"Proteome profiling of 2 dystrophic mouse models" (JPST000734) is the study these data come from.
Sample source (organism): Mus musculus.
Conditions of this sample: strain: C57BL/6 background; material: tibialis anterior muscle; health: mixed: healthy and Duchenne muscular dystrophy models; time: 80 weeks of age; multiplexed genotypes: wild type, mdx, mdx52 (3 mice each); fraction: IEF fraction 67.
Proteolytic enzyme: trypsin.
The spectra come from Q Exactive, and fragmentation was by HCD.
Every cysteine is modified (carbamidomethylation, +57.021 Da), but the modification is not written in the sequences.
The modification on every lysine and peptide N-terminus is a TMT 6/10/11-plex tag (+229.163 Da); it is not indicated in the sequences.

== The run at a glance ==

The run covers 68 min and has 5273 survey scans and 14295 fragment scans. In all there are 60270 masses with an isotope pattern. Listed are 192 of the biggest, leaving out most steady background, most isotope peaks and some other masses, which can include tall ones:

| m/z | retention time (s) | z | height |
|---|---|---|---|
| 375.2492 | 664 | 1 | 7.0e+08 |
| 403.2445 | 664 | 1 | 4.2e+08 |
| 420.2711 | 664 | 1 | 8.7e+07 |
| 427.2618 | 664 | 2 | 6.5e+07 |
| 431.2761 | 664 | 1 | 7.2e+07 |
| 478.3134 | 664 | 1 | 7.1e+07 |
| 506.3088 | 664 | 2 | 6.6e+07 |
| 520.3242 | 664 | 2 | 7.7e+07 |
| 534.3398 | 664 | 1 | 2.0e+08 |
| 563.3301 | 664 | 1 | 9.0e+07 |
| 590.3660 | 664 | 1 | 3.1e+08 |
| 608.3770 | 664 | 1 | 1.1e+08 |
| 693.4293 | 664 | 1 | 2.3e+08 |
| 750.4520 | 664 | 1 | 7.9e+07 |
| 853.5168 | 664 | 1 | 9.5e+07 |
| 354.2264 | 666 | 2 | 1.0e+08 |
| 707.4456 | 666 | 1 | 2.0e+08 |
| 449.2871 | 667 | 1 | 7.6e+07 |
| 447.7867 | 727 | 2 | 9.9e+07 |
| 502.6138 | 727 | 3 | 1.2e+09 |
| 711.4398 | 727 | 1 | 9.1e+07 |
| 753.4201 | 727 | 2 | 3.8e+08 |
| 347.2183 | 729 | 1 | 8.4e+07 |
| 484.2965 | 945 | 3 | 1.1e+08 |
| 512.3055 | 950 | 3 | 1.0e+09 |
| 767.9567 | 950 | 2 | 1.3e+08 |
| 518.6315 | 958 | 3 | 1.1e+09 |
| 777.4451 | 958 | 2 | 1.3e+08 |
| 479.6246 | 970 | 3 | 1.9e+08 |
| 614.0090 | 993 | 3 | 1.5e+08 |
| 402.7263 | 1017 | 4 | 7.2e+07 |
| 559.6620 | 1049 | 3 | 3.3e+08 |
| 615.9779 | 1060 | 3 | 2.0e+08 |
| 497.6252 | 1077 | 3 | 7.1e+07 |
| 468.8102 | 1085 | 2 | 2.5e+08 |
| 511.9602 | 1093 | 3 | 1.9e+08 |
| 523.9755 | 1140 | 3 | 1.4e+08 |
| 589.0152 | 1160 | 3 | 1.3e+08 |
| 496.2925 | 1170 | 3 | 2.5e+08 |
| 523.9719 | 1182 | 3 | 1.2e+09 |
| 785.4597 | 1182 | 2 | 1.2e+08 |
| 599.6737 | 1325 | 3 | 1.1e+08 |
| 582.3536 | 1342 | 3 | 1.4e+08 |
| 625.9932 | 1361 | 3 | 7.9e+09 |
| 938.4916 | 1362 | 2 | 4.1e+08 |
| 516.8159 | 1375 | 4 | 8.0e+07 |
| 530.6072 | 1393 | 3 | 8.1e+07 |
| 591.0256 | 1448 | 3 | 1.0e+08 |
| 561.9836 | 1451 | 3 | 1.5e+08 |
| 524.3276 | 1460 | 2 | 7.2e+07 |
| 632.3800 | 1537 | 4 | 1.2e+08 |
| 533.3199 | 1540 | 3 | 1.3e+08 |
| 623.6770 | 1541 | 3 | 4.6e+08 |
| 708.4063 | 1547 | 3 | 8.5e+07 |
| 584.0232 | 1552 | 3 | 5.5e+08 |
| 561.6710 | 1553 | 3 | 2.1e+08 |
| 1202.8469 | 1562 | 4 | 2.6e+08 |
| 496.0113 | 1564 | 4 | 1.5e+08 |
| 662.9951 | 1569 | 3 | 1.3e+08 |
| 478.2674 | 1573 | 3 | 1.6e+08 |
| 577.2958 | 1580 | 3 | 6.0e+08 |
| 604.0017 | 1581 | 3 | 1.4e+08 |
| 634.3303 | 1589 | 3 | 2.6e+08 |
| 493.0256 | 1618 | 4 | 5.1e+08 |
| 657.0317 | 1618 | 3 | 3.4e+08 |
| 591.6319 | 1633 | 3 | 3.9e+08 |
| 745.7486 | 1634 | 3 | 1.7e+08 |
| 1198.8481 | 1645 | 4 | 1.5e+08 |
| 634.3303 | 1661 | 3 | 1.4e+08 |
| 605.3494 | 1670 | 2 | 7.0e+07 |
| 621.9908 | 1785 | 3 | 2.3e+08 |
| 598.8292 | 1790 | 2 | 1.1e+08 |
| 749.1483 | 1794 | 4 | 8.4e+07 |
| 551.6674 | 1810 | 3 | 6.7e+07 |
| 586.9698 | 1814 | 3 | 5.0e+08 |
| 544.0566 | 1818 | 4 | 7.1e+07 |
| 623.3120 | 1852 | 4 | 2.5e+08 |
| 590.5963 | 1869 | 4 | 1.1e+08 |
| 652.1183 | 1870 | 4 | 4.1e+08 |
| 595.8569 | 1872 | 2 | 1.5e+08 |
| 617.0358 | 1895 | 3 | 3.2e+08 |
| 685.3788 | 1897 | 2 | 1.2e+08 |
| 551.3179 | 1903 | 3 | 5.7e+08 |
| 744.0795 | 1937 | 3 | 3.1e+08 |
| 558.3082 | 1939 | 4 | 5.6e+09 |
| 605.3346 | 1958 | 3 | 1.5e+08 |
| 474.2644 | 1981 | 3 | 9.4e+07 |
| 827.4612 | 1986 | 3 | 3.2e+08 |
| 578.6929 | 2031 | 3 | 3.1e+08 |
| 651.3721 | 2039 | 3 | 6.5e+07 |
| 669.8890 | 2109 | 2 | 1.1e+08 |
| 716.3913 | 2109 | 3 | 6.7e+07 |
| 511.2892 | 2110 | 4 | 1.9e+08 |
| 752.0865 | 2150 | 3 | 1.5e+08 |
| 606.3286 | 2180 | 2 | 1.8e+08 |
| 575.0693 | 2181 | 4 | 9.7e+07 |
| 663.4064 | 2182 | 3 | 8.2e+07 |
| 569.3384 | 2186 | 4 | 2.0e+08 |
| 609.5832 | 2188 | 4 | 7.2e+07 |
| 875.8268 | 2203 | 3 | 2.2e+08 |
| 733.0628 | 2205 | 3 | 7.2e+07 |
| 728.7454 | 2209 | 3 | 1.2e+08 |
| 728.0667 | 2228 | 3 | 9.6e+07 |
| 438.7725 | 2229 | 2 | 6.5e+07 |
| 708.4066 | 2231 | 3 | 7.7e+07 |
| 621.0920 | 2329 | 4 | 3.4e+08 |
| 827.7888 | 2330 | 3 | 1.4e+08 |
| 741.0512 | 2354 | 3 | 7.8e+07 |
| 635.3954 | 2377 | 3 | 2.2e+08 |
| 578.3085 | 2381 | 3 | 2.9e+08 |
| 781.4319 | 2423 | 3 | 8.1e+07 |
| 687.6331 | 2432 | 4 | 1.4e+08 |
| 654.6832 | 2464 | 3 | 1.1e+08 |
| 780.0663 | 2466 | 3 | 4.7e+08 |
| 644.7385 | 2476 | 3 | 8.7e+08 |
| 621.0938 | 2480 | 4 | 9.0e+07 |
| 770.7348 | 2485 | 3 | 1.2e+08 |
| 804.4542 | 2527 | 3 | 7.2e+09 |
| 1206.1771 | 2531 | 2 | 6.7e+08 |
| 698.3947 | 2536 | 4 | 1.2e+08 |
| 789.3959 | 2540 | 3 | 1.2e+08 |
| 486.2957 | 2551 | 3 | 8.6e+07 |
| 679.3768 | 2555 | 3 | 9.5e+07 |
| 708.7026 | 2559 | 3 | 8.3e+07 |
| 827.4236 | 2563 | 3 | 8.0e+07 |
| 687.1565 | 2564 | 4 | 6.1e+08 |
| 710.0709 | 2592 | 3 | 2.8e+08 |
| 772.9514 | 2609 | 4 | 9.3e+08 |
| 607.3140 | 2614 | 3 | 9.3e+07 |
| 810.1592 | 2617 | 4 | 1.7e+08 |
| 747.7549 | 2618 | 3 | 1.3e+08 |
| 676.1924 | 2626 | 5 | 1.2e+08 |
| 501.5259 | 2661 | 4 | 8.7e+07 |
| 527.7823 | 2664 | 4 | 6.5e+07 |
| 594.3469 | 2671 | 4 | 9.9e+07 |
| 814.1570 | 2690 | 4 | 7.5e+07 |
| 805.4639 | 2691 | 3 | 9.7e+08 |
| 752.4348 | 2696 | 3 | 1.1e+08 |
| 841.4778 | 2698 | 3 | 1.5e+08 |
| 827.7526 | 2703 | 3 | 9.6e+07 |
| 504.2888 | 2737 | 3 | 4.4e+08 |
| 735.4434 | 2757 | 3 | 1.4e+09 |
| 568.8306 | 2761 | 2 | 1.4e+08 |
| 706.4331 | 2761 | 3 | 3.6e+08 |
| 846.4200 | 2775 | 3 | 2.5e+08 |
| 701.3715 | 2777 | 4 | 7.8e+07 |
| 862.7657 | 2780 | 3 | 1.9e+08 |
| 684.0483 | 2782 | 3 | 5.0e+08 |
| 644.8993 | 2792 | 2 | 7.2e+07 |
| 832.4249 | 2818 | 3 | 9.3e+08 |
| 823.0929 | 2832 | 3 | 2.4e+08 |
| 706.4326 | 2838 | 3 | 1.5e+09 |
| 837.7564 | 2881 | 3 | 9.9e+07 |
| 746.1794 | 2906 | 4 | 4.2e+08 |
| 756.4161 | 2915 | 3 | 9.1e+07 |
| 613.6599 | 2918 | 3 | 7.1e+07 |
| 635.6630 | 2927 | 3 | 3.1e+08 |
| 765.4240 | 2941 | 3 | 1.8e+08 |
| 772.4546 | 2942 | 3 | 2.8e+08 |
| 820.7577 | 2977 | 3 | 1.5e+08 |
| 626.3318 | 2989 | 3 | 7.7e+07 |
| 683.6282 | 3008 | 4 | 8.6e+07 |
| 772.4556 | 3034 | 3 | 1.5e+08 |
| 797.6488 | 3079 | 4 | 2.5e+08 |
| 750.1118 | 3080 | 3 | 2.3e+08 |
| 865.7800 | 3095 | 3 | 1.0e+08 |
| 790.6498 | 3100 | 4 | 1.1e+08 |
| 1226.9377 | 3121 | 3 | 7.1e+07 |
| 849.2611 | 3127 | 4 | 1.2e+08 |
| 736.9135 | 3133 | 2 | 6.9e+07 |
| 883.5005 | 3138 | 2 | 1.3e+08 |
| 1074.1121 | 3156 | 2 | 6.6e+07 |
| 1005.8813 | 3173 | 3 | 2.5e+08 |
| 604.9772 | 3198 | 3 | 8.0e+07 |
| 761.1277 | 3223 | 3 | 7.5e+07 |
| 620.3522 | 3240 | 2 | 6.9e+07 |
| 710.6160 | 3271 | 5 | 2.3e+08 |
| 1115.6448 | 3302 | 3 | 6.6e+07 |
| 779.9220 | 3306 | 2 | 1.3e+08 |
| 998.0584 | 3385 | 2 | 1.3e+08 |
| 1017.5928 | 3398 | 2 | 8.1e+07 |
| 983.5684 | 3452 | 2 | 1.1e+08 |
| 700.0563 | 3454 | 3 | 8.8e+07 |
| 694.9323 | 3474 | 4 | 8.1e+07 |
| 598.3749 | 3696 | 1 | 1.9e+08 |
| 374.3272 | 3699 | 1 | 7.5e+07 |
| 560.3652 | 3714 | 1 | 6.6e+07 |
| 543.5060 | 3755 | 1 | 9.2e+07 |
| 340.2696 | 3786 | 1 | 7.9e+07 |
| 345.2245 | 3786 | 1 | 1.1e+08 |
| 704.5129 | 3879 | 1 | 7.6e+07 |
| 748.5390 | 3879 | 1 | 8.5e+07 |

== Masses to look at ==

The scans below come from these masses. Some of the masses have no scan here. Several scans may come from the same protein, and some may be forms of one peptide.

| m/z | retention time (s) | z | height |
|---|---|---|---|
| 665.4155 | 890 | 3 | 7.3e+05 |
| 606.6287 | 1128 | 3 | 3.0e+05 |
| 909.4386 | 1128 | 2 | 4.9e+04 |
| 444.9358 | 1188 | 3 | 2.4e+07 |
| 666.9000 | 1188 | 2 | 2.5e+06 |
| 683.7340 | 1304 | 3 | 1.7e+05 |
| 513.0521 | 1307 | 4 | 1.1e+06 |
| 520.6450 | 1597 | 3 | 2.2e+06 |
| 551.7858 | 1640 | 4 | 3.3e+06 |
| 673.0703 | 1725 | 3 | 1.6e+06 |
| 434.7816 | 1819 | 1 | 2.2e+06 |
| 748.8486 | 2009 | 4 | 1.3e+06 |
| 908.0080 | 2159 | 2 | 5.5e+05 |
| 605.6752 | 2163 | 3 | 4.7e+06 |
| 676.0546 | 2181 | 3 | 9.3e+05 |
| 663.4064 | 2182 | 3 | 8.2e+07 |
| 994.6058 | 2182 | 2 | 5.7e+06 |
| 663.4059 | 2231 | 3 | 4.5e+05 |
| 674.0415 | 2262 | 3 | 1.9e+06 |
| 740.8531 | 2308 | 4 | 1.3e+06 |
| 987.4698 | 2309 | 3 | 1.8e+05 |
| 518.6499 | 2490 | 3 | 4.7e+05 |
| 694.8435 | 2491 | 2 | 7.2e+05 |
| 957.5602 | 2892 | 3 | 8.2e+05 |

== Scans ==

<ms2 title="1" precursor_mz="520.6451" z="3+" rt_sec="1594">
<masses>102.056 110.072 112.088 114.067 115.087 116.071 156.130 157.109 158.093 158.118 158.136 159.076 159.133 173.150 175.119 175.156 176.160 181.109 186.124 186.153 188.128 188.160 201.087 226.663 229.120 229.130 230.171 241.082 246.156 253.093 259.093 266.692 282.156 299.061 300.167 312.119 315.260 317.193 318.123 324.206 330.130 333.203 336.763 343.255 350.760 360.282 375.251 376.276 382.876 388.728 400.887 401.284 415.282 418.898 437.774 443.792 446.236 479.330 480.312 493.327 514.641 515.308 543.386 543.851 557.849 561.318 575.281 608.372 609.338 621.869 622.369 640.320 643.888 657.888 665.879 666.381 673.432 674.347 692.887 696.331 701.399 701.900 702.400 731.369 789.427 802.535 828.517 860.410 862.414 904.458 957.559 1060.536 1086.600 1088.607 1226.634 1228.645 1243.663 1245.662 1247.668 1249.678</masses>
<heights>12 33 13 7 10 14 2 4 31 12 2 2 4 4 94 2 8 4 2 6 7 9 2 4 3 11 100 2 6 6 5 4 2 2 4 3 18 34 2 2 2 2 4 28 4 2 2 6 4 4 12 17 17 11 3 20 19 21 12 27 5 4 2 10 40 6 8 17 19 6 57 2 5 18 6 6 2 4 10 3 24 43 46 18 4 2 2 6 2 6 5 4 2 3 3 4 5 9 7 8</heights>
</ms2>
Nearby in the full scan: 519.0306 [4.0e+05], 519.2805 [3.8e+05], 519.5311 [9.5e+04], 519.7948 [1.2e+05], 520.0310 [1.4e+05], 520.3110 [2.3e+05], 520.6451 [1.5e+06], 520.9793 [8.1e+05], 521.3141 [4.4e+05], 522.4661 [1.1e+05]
Possible peptides:
1) IKEGVEEAAR | 0.99
Protein: Mitochondrial import inner membrane translocase subunit TIM44 (Timm44, O35857)
Identified fragments: y1 175.119; y2 246.156; y3 317.193; y4 446.236; y5 575.281; y6 674.347; y7 731.369; y8 860.410; y9(2+) 609.338; b1 343.255; b2(2+) 350.760; b3(2+) 415.282; b4(2+) 443.792; b5(2+) 493.327; b6(2+) 557.849; b7(2+) 622.369; b8(2+) 657.888; y1-H2O 157.109; y1-NH3 158.093; y2-NH3 229.130; y3-NH3 300.167; a1 315.260; precursor-H2O(3+) 514.641; internal-EA 201.087; internal-VE 229.120; internal-EE-H2O 241.082; internal-EE 259.093; internal-EEA-H2O 312.119; internal-EEA 330.130; E immonium 102.056; R-NH3 immonium 112.088; whole tag 230.171

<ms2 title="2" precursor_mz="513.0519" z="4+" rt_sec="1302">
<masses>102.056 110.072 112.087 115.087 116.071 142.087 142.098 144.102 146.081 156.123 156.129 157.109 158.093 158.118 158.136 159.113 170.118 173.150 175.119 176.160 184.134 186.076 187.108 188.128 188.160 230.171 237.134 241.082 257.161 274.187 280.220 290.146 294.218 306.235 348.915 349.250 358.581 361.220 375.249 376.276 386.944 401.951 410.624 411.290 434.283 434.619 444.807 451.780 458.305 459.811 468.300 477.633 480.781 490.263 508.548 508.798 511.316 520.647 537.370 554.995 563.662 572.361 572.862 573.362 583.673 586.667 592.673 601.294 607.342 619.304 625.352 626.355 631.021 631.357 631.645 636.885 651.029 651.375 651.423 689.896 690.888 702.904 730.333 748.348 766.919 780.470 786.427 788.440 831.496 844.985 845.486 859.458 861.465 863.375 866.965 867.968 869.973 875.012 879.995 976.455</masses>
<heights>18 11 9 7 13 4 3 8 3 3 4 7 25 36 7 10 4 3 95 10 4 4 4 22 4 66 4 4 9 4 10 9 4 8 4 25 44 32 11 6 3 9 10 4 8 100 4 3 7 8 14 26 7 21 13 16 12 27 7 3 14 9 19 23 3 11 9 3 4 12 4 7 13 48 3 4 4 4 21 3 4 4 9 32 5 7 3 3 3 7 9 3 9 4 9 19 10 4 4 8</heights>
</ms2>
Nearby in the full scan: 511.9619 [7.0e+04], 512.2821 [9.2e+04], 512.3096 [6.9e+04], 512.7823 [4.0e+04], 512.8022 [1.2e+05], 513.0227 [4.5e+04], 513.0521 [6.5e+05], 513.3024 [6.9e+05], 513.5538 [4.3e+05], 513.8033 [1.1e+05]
Possible peptides:
1) KKELDEEESVR | 0.99
Protein: KIF-binding protein (Kifbp, Q6ZPU9)
Identified fragments: y1 175.119; y2 274.187; y3 361.220; y4 490.263; y5 619.304; y6 748.348; y7 863.375; y8 976.455; b1(2+) 294.218; b3(2+) 537.370; b3(3+) 358.581; b5(2+) 651.423; b5(3+) 434.619; b6(3+) 477.633; b7(2+) 780.470; b7(3+) 520.647; b8(2+) 844.985; b8(3+) 563.662; b9(3+) 592.673; y1-H2O 157.109; y1-NH3 158.093; y2-NH3 257.161; y5-H2O 601.294; y6-H2O 730.333; b9-NH3(2+) 879.995; precursor-H2O(4+) 508.548; precursor-NH3(4+) 508.798; internal-SV-CO 159.113; internal-SV 187.108; E immonium 102.056; R-NH3 immonium 112.087; whole tag 230.171; b8(2+) isotope 845.486

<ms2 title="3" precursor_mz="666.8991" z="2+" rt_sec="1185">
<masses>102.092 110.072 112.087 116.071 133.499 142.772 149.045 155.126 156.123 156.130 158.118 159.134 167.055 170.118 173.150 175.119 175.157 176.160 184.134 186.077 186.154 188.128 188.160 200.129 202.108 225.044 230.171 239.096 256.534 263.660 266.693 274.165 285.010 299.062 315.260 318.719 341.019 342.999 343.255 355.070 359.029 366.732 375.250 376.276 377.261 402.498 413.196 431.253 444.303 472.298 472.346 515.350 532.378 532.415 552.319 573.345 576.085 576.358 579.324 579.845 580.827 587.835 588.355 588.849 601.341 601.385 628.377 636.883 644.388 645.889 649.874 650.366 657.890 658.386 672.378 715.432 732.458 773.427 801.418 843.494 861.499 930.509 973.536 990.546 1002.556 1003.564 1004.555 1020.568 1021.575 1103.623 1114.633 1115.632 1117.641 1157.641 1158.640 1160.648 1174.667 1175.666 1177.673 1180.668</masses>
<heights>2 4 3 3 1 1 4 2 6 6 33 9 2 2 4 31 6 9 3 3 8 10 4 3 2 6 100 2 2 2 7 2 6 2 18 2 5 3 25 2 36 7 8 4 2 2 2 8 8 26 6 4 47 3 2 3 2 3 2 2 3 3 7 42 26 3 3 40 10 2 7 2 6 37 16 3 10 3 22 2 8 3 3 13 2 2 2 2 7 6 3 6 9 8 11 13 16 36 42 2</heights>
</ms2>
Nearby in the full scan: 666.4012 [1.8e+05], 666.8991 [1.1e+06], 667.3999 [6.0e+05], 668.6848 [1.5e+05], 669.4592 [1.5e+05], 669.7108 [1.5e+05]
Possible peptides:
1) LEEAERK | 0.99
Protein: Max-interacting protein 1 (Mxi1, P50540)
Identified fragments: y1 376.276; y2 532.378; y4 732.458; y4(2+) 366.732; y5 861.499; y5(2+) 431.253; y6 990.546; b1 343.255; b2 472.298; b3 601.341; b4 672.378; b5 801.418; y2-NH3 515.350; y3-NH3 644.388; y4-NH3 715.432; y5-H2O 843.494; a1 315.260; a2 444.303; a3 573.345; a5 773.427; precursor-H2O(2+) 657.890; precursor-NH3(2+) 658.386; R-NH3 immonium 112.087; whole tag 230.171

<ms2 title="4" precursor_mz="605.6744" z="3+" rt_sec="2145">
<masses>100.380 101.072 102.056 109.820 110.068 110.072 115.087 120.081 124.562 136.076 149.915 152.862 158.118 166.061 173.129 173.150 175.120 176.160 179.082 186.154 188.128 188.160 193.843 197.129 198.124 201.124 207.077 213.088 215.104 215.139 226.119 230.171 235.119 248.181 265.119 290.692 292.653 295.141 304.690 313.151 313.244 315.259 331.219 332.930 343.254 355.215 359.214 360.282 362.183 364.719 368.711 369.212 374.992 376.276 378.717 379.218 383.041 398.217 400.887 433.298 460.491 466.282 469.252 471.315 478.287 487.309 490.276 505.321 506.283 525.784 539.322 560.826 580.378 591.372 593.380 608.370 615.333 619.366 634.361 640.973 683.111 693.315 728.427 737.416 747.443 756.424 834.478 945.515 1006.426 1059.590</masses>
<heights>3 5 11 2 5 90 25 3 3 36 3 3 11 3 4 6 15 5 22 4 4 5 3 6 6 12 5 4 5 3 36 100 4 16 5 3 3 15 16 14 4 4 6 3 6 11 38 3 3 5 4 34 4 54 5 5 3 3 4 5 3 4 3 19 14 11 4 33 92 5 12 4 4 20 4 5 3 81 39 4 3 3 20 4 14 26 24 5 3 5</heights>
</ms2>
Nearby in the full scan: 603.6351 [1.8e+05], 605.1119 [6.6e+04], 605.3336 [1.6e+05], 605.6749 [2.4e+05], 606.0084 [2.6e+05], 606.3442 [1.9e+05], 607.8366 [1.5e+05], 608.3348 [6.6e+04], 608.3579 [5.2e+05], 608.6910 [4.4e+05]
Possible peptides:
1) EFIHPQSIEEK | 0.99
Protein: Arginyl-tRNA--protein transferase 1 (Ate1, Q9Z2A5)
Identified fragments: y1 376.276; y2 505.321; y3 634.361; y4 747.443; y5 834.478; y7 1059.590; b1 359.214; b2 506.283; b3 619.366; b4 756.424; b4(2+) 378.717; y2-H2O 487.309; y6-NH3 945.515; b7-H2O(2+) 525.784; a1 331.219; a2 478.287; a3 591.372; a4 728.427; internal-SI-CO 173.129; internal-PQ-CO 198.124; internal-SI 201.124; internal-PQ 226.119; internal-HP 235.119; internal-PQS-H2O 295.141; internal-PQS 313.151; internal-FIH 398.217; Q immonium 101.072; E immonium 102.056; H immonium 110.072; F immonium 120.081; whole tag 230.171

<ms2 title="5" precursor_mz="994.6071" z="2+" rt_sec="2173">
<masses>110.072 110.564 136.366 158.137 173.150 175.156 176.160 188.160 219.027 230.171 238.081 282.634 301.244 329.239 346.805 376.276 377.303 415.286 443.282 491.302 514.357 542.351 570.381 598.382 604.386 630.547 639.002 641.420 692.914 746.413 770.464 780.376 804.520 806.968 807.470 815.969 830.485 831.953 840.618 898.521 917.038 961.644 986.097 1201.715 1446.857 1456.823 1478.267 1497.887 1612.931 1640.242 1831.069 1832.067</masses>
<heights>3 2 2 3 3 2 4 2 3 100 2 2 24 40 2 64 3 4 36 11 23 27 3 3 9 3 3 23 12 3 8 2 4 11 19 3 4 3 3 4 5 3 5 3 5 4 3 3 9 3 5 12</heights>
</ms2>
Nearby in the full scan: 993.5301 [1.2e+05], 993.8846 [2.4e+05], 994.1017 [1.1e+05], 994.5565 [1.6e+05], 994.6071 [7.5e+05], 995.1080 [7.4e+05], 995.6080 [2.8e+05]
Possible peptides:
1) VNVVEQEKIDK | 0.99
Protein: Alpha-enolase (Eno1, P17182)
Identified fragments: y1 376.276; y2 491.302; y3 604.386; y4 961.644; y8 1446.857; y10(2+) 830.485; b1 329.239; b2 443.282; b3 542.351; b4 641.420; b5 770.464; b6 898.521; b8(2+) 692.914; b10 1612.931; b10(2+) 806.968; y6-NH3 1201.715; a1 301.244; a2 415.286; a3 514.357; precursor-NH3(2+) 986.097; whole tag 230.171; b10(2+) isotope 807.470

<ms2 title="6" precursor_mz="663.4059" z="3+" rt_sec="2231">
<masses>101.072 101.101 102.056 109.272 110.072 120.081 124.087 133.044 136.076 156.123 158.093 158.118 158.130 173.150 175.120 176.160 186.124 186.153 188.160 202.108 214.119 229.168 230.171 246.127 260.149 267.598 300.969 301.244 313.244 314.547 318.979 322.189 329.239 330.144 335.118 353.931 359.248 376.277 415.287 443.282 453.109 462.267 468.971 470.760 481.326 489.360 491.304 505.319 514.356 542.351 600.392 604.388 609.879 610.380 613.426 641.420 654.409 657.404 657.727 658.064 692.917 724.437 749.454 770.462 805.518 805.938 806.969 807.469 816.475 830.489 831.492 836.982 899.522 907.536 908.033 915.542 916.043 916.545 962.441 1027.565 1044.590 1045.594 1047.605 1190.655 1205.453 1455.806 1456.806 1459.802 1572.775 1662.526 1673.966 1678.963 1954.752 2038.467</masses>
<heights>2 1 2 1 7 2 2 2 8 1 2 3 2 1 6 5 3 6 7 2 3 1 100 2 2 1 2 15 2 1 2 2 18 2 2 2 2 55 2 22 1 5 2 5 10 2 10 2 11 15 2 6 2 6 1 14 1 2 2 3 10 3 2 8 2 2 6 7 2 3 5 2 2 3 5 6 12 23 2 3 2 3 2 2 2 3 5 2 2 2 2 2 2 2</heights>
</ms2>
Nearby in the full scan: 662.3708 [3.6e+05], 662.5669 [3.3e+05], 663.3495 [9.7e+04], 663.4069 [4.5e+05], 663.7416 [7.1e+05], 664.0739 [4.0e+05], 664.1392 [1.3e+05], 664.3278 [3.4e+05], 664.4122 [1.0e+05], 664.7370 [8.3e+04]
The same neutral mass as scan 5, at another charge. Shared peaks include scan 5's b4, b5, b8(2+), b10(2+), y1, y2, y3 and y10(2+).
Possible peptides:
1) VNVVEQEKIDK | 0.99
Protein: Alpha-enolase (Eno1, P17182)
Identified fragments: y1 376.277; y2 491.304; y3 604.388; y4(2+) 481.326; y6(2+) 609.879; y10(2+) 830.489; b1 329.239; b2 443.282; b3 542.351; b4 641.420; b5 770.462; b7 1027.565; b8(2+) 692.917; b9(2+) 749.454; b10(2+) 806.969; y1-NH3 359.248; a1 301.244; a2 415.287; a3 514.356; a4 613.426; precursor-H2O(3+) 657.404; precursor-NH3(3+) 657.727; internal-EKI 600.392; Q immonium 101.072; E immonium 102.056; whole tag 230.171; precursor-NH3(3+) isotope 658.064; b10(2+) isotope 807.469

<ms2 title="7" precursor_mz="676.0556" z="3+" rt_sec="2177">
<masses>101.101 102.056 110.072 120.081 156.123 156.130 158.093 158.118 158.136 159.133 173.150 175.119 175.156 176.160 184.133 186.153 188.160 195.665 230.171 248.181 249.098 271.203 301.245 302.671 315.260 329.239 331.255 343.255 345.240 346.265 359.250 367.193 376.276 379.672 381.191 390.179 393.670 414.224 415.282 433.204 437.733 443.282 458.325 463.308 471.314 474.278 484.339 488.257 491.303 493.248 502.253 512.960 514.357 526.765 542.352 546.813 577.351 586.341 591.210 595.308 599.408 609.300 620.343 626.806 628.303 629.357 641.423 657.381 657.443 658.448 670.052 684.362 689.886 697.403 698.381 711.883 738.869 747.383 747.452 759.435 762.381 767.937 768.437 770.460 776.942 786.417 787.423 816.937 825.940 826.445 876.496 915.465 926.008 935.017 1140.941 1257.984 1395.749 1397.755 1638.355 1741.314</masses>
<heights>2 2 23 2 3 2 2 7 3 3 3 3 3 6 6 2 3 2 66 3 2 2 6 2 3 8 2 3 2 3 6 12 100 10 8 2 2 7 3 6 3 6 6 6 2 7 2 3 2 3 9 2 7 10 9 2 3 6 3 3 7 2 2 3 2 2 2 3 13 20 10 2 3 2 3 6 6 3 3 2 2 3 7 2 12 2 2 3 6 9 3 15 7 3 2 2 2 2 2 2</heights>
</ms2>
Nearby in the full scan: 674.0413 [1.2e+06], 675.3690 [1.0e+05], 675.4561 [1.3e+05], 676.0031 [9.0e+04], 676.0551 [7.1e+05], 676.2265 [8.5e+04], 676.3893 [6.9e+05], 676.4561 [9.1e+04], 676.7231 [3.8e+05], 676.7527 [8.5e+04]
Relative to scan 5, this peptide measures about 37.95 Da heavier. Shared peaks include scan 5's b1, b2, b3, b4, b5, y1 and y2. Shifted by that mass, divided by the ion's charge: that scan's b8(2+) to 711.883, b10(2+) to 825.940.
Possible peptides:
1) VNVVEQEKIDK with a calcium ion in place of two protons (+37.947 Da) (unlocalised) | 0.90
Protein: Alpha-enolase (Eno1, P17182)
Identified fragments: y1 376.276; y2 491.303; b1 329.239; b2 443.282; b3 542.352; b4 641.423; b5 770.460; b8(2+) 711.883; b9(2+) 768.437; b10(2+) 825.940; y1-NH3 359.250; y2-NH3 474.278; y6-NH3(2+) 620.343; y7-H2O(2+) 684.362; b9-H2O(2+) 759.435; b10-H2O(2+) 816.937; a1 301.245; a2 415.282; a3 514.357; precursor-H2O(3+) 670.052; E immonium 102.056; whole tag 230.171; b10(2+) isotope 826.445

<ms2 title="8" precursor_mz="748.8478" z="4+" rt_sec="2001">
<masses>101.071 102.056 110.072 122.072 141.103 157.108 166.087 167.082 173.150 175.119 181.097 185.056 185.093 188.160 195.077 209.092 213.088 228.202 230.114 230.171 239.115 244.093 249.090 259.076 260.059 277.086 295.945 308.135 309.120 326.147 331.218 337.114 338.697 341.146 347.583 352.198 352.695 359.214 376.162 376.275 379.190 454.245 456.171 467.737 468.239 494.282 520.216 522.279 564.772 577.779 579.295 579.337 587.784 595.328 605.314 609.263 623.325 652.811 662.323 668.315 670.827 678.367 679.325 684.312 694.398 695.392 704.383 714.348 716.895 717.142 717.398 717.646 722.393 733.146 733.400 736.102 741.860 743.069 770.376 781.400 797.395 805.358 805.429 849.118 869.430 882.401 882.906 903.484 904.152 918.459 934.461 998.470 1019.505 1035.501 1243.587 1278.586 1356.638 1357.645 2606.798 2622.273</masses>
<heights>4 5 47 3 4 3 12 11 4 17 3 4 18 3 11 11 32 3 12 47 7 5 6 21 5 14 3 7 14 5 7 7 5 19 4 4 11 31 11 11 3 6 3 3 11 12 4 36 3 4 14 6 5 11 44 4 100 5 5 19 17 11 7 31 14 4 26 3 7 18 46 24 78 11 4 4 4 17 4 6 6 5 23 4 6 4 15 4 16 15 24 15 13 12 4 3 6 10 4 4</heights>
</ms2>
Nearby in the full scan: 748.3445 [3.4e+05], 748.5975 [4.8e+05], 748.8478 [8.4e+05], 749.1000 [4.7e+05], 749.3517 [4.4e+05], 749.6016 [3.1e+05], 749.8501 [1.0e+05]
Possible peptides:
1) EYTVM(ox)EPDQDGAAPSHTHIYQW(ox)R | 0.70
Protein: Nidogen-1 (Nid1, P10493), if the peptide is right
Identified fragments: y1 175.119; y4 668.315; y5 781.400; y6 918.459; y7 1019.505; y9 1243.587; y10(2+) 670.827; y12(2+) 741.860; y13(2+) 770.376; b1 359.214; b2 522.279; b3 623.325; b4 722.393; b5 869.430; b6 998.470; y1-H2O 157.108; y4-NH3(2+) 326.147; y15-H2O(2+) 882.906; b3-H2O 605.314; b4-H2O 704.383; b5-CH4SO 805.429; a1 331.218; a2 494.282; a3 595.328; a4 694.398; internal-PS-H2O 167.082; internal-PS 185.093; internal-PD 213.088; internal-HT 239.115; internal-DQ 244.093; internal-M(ox)E-CO 249.090; internal-M(ox)E-H2O 259.076; internal-M(ox)E 277.086; internal-PDQ 341.146; internal-THI 352.198; internal-PDQD 456.171; Q immonium 101.071; E immonium 102.056; H immonium 110.072; whole tag 230.171

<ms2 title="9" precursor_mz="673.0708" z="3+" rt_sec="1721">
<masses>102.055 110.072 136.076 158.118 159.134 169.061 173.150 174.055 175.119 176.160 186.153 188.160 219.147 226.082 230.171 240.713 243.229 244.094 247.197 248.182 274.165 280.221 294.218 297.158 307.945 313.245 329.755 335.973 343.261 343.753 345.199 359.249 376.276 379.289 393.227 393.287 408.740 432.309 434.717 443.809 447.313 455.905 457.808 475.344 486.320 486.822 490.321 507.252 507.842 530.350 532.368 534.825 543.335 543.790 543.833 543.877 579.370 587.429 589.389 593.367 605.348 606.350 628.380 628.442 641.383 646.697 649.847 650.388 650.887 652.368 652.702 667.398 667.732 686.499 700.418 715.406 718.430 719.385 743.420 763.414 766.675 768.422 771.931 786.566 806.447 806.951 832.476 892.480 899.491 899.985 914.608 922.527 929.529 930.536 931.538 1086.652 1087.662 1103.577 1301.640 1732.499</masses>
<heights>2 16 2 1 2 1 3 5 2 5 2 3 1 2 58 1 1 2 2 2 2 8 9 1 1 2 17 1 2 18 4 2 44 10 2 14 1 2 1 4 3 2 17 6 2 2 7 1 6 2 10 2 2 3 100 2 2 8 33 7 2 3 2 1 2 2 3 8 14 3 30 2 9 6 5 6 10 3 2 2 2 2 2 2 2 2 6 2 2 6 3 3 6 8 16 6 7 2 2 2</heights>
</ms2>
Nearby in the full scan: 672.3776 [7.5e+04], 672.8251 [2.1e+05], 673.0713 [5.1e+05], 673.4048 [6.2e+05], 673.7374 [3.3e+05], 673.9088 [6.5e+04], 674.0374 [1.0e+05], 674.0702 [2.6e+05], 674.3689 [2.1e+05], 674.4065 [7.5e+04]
Possible peptides:
1) KVVEGDVNEGGVK | 0.99
Protein: Receptor expression-enhancing protein (Reep1, A0A1D5RLF1)
Identified fragments: y1 376.276; y2 475.344; y3 532.368; y4 589.389; y5 718.430; y6 832.476; y7 931.538; b1 587.429; b1(2+) 294.218; b2 686.499; b2(2+) 343.753; b3(2+) 393.287; b4 914.608; b4(2+) 457.808; b5(2+) 486.320; b6 1086.652; b6(2+) 543.833; b7(2+) 593.367; b8(2+) 650.388; b10(2+) 743.420; b11(2+) 771.931; y1-NH3 359.249; y5-H2O 700.418; y9-NH3(2+) 543.790; b6-H2O(2+) 534.825; b8-H2O(2+) 641.383; b11-NH3(2+) 763.414; precursor-NH3(3+) 667.398; internal-NE-H2O 226.082; internal-NE 244.094; E immonium 102.055; whole tag 230.171; b6 isotope 1087.662

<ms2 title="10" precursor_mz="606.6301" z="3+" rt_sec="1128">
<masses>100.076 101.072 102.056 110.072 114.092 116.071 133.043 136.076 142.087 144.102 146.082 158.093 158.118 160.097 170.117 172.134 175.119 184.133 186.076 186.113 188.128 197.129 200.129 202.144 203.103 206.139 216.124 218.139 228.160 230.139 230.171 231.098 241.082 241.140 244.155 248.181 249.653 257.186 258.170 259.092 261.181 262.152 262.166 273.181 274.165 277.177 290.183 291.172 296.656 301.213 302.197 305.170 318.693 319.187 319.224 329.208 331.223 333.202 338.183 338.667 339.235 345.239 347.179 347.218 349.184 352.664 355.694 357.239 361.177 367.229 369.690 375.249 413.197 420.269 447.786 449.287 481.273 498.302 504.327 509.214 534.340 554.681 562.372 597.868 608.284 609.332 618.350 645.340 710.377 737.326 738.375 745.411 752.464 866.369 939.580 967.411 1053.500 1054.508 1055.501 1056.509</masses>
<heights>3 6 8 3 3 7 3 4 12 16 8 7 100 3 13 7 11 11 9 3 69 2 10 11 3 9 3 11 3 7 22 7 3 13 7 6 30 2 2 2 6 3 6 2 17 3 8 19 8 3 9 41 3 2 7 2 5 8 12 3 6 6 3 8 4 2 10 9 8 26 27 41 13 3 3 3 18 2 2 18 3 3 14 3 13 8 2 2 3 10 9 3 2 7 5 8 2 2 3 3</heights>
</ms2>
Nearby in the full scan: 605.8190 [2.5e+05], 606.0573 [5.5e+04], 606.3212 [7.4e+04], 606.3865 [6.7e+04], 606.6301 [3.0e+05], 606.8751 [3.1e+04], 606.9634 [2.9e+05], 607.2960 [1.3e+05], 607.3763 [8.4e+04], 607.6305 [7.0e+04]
Possible peptides:
1) HNQELTEEVCSSR | 0.99
Protein: CDK5 regulatory subunit-associated protein 2 (Cdk5rap2, Q8K389)
Identified fragments: y1 175.119; y2 262.152; y3 349.184; y4 509.214; y5 608.284; y6 737.326; y7 866.369; y8 967.411; b1 367.229; b2 481.273; b2(2+) 241.140; b3 609.332; b3(2+) 305.170; b4 738.375; b4(2+) 369.690; y1-NH3 158.093; b3-NH3(2+) 296.656; b4-NH3(2+) 361.177; a1 339.235; a4 710.377; Q immonium 101.072; E immonium 102.056; H immonium 110.072; C(cam) immonium 133.043; whole tag 230.171

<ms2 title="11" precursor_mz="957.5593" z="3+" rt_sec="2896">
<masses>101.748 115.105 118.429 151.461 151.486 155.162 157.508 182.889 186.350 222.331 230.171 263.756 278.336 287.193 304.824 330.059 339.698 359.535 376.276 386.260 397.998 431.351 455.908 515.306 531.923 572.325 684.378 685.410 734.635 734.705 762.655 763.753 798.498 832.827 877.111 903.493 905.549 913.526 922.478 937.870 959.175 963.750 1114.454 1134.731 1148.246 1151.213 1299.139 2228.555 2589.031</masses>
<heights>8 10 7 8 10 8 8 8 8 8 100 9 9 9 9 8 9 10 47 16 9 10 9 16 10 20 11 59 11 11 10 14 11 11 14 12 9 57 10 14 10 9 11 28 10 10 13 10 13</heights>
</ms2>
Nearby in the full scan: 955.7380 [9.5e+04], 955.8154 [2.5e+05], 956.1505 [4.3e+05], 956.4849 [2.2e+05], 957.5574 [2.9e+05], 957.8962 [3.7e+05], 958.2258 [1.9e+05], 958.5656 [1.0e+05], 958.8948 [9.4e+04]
Possible peptides:
1) GVEGLIDIENPN(deam)RVAQTTKK | 0.65
2) GVEGLIDIEN(deam)PNRVAQTTKK | 0.20
Protein: 28 kDa heat- and acid-stable phosphoprotein (Pdap1, Q3UHX2)
Identified fragments (first sequence): y1 376.276; y6 1134.731; b1 287.193; b2 386.260; b3 515.306; b4 572.325; b5 685.410; b6 798.498; b7 913.526; whole tag 230.171

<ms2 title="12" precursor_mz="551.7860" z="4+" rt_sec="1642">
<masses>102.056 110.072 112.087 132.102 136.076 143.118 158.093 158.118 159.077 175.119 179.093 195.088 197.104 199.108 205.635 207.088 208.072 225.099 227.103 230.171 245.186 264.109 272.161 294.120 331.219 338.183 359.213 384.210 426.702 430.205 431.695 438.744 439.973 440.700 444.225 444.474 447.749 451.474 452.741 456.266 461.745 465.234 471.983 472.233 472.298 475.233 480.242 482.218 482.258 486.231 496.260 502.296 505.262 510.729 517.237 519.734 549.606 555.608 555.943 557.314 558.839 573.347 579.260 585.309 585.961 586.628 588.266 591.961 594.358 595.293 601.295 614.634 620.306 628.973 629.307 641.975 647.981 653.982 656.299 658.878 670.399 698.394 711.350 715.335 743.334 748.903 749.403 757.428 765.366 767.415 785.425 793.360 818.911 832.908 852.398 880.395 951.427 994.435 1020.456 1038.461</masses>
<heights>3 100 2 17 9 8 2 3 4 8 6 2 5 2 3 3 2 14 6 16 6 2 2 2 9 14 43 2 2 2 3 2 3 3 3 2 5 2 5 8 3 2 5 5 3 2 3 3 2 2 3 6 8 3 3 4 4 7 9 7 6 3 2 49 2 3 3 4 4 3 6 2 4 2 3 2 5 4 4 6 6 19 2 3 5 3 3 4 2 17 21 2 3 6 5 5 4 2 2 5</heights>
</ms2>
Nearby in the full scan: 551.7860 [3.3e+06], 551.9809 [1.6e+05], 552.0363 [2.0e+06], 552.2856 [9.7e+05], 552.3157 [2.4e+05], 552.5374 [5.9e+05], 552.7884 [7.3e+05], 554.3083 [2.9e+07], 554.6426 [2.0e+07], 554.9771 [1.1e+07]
Possible peptides:
1) EPELSHSGSERPEHTGLL | 0.99
Protein: Basal cell adhesion molecule (Bcam, Q9R069)
Identified fragments: y1 132.102; y2 245.186; b1 359.213; b2 456.266; b3 585.309; b4 698.394; b5 785.425; b6(2+) 461.745; b7(2+) 505.262; b11(3+) 480.242; b13(2+) 832.908; b13(3+) 555.608; b14(3+) 601.295; b16(3+) 653.982; b5-H2O 767.415; b6-H2O(2+) 452.741; b7-H2O(2+) 496.260; b11-NH3(2+) 711.350; a1 331.219; a3 557.314; a4 670.399; a5 757.428; internal-TG 159.077; internal-SH-CO 197.104; internal-PE-CO 199.108; internal-SH-H2O 207.088; internal-SH 225.099; internal-PE 227.103; internal-TGL 272.161; internal-LSH 338.183; internal-GSER 430.205; E immonium 102.056; H immonium 110.072; R-NH3 immonium 112.087; whole tag 230.171; b13(3+) isotope 555.943

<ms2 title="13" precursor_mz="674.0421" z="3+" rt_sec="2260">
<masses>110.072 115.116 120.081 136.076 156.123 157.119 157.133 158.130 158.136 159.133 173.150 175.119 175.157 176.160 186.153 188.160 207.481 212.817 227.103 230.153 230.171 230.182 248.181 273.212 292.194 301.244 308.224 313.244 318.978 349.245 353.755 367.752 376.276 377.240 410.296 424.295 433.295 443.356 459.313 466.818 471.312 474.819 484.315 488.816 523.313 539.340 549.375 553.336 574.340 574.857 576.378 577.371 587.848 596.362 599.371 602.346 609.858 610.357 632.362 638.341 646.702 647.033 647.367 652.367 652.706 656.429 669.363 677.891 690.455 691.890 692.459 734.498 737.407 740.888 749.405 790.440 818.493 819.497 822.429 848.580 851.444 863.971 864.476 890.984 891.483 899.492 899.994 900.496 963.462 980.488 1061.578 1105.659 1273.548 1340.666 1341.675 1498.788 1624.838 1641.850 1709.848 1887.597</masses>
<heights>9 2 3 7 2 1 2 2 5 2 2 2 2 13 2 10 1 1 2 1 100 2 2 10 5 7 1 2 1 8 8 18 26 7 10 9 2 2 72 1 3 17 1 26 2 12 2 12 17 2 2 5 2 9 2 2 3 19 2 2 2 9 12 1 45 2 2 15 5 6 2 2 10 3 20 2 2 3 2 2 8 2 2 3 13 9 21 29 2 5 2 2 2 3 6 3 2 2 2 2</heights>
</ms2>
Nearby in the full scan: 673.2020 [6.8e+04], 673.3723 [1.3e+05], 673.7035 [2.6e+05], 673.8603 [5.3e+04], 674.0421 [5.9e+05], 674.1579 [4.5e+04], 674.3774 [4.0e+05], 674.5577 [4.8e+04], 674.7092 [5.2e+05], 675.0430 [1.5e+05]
Possible peptides:
1) FKLEENYDM(ox)K | 0.99
Protein: SPI3C (Serpinb6c, Q8VHQ0)
Identified fragments: y1 376.276; y2 523.313; y3 638.341; b1 377.240; b2 734.498; b2(2+) 367.752; b3(2+) 424.295; b4(2+) 488.816; b5 1105.659; b5(2+) 553.336; b6(2+) 610.357; b7(2+) 691.890; b8(2+) 749.405; y2-CH4SO 459.313; y3-CH4SO 574.340; y4-CH4SO 737.407; y5-CH4SO 851.444; y6-CH4SO 980.488; b8-NH3(2+) 740.888; a1 349.245; precursor-CH4SO(3+) 652.706; F immonium 120.081; Y immonium 136.076; whole tag 230.171

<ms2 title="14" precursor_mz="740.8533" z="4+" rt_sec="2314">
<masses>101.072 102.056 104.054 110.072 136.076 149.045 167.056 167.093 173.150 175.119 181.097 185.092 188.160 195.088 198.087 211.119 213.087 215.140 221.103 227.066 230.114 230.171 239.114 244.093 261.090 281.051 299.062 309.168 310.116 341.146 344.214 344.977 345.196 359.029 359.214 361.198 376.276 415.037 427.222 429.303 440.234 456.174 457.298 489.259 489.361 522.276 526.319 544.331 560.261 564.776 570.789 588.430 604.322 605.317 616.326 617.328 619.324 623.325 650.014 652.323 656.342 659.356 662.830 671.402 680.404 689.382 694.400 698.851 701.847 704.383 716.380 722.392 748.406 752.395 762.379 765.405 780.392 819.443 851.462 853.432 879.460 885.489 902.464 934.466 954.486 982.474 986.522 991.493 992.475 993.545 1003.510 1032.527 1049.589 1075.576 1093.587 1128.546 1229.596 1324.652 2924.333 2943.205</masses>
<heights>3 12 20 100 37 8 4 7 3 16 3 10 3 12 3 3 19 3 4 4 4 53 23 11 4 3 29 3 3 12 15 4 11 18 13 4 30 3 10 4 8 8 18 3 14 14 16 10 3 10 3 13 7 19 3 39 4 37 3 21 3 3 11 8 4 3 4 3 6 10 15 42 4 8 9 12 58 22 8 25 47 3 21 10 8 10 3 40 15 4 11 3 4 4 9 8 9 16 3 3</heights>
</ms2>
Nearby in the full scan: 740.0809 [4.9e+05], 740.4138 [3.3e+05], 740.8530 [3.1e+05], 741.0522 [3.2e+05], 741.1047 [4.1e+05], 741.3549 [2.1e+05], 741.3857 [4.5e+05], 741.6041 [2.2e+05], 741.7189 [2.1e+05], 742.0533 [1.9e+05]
Possible peptides:
1) EYTVMEPDQDGAAPSHTHIYQWR | 0.99
Protein: Nidogen-1 (Nid1, P10493)
Identified fragments: y1 175.119; y2 361.198; y3 489.259; y4 652.323; y5 765.405; y6 902.464; y7 1003.510; y8(2+) 570.789; y10 1324.652; y10(2+) 662.830; y13(2+) 762.379; b1 359.214; b2 522.276; b3 623.325; b4 722.392; b5 853.432; b6 982.474; b3-H2O 605.317; b4-H2O 704.383; a4 694.400; a6 954.486; internal-DGA 244.093; internal-PDQ 341.146; internal-PDQD 456.174; internal-PSHTH 560.261; Q immonium 101.072; E immonium 102.056; M immonium 104.054; H immonium 110.072; Y immonium 136.076; whole tag 230.171
Likely interfering peptide: NICYVITHGDAKDQE, 3+, precursor 741.05. Ions: b2 457.298; b3 617.328; y4 748.406; b4 780.392; y5 819.443; b5 879.460; y6 934.466; y7 991.493; b7 1093.587; y8 1128.546; y9 1229.596

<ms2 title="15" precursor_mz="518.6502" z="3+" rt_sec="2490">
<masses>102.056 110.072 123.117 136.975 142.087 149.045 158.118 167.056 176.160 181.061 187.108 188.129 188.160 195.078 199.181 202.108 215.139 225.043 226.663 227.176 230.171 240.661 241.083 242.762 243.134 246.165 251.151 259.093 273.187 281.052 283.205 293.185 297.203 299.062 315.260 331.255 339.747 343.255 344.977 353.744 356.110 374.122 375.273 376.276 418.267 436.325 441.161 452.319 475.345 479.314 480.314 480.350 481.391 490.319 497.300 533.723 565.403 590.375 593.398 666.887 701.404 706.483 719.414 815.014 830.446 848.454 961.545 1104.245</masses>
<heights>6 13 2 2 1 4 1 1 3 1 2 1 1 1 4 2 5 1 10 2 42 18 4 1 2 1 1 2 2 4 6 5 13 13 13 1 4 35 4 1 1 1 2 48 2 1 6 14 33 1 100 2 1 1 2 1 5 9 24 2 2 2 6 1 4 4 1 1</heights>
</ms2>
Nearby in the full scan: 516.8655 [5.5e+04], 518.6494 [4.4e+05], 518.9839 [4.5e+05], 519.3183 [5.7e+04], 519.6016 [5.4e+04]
Possible peptides:
1) IHLLEEDVK | 0.99
Protein: CDK5 regulatory subunit-associated protein 2 (Cdk5rap2, Q8K389)
Identified fragments: y1 376.276; y2 475.345; y3 590.375; y4 719.414; y5 848.454; y6 961.545; b1 343.255; b2 480.314; b2(2+) 240.661; b3 593.398; b3(2+) 297.203; b4 706.483; b4(2+) 353.744; b5(2+) 418.267; y4-H2O 701.404; y5-H2O 830.446; a1 315.260; a2 452.319; a3 565.403; internal-LL-CO 199.181; internal-LE-CO 215.139; internal-LL 227.176; internal-EE-H2O 241.083; internal-LE 243.134; internal-HL 251.151; internal-EE 259.093; internal-EED-H2O 356.110; internal-EED 374.122; E immonium 102.056; H immonium 110.072; whole tag 230.171

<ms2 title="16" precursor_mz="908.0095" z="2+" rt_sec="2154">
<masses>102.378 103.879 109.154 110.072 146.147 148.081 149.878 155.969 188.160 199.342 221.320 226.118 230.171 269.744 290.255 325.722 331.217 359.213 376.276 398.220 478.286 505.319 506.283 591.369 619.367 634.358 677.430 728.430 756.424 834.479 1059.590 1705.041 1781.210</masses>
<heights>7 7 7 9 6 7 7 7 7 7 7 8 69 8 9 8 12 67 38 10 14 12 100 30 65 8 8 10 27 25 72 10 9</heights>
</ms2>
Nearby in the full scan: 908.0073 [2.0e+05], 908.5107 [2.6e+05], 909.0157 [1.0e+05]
The same neutral mass as scan 4, at another charge and at about the same time. Shared peaks include that scan's b2, b3, b4, y1, y2, y3, y5 and y7.
Possible peptides:
1) EFIHPQSIEEK | 0.99
Protein: Arginyl-tRNA--protein transferase 1 (Ate1, Q9Z2A5)
Identified fragments: y1 376.276; y2 505.319; y3 634.358; y5 834.479; y7 1059.590; b1 359.213; b2 506.283; b3 619.367; b4 756.424; a1 331.217; a2 478.286; a3 591.369; a4 728.430; internal-PQ 226.118; internal-FIH 398.220; H immonium 110.072; whole tag 230.171

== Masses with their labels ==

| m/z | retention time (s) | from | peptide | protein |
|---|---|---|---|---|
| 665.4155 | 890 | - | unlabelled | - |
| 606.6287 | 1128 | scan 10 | HNQELTEEVCSSR | Cdk5rap2 |
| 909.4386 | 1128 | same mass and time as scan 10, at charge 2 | HNQELTEEVCSSR | Cdk5rap2 |
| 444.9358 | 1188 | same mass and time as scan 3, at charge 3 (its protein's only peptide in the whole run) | LEEAERK | Mxi1 (rests on one peptide) |
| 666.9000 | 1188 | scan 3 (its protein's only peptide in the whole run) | LEEAERK | Mxi1 (rests on one peptide) |
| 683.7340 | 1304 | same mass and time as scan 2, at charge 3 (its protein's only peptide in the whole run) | KKELDEEESVR | Kifbp (rests on one peptide) |
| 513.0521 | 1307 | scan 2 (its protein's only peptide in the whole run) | KKELDEEESVR | Kifbp (rests on one peptide) |
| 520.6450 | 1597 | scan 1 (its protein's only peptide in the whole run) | IKEGVEEAAR | Timm44 (rests on one peptide) |
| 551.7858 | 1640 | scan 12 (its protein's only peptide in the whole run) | EPELSHSGSERPEHTGLL | Bcam (rests on one peptide) |
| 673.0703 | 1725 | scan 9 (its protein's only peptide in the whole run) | KVVEGDVNEGGVK | Reep1 (rests on one peptide) |
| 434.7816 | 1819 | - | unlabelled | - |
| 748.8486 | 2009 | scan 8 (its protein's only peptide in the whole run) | EYTVM(ox)EPDQDGAAPSHTHIYQW(ox)R (uncertain) | Nid1, if the peptide is right (rests on one peptide) |
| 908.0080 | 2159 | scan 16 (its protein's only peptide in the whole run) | EFIHPQSIEEK | Ate1 (rests on one peptide) |
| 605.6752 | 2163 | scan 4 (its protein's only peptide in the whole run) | EFIHPQSIEEK | Ate1 (rests on one peptide) |
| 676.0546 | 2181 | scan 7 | VNVVEQEKIDK + a calcium ion in place of two protons (+37.947 Da) (site open) | Eno1 |
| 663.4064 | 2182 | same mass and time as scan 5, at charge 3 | VNVVEQEKIDK | Eno1 |
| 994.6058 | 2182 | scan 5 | VNVVEQEKIDK | Eno1 |
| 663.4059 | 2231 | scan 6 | VNVVEQEKIDK | Eno1 |
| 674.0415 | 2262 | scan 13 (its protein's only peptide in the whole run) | FKLEENYDM(ox)K | Serpinb6c (rests on one peptide) |
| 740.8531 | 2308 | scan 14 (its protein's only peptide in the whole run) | EYTVMEPDQDGAAPSHTHIYQWR | Nid1 (rests on one peptide) |
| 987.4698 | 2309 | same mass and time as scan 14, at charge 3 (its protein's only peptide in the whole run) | EYTVMEPDQDGAAPSHTHIYQWR | Nid1 (rests on one peptide) |
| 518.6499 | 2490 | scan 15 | IHLLEEDVK | Cdk5rap2 |
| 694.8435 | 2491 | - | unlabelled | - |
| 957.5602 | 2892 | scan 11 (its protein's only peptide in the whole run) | GVEGLIDIENPN(deam)RVAQTTKK (uncertain) | Pdap1 (rests on one peptide) |

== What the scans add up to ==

- Scans 10 and 15: 2 peptides of CDK5 regulatory subunit-associated protein 2 (Cdk5rap2, Q8K389). These scans cover residues 163-171 and 1525-1537 of its 1822 residues.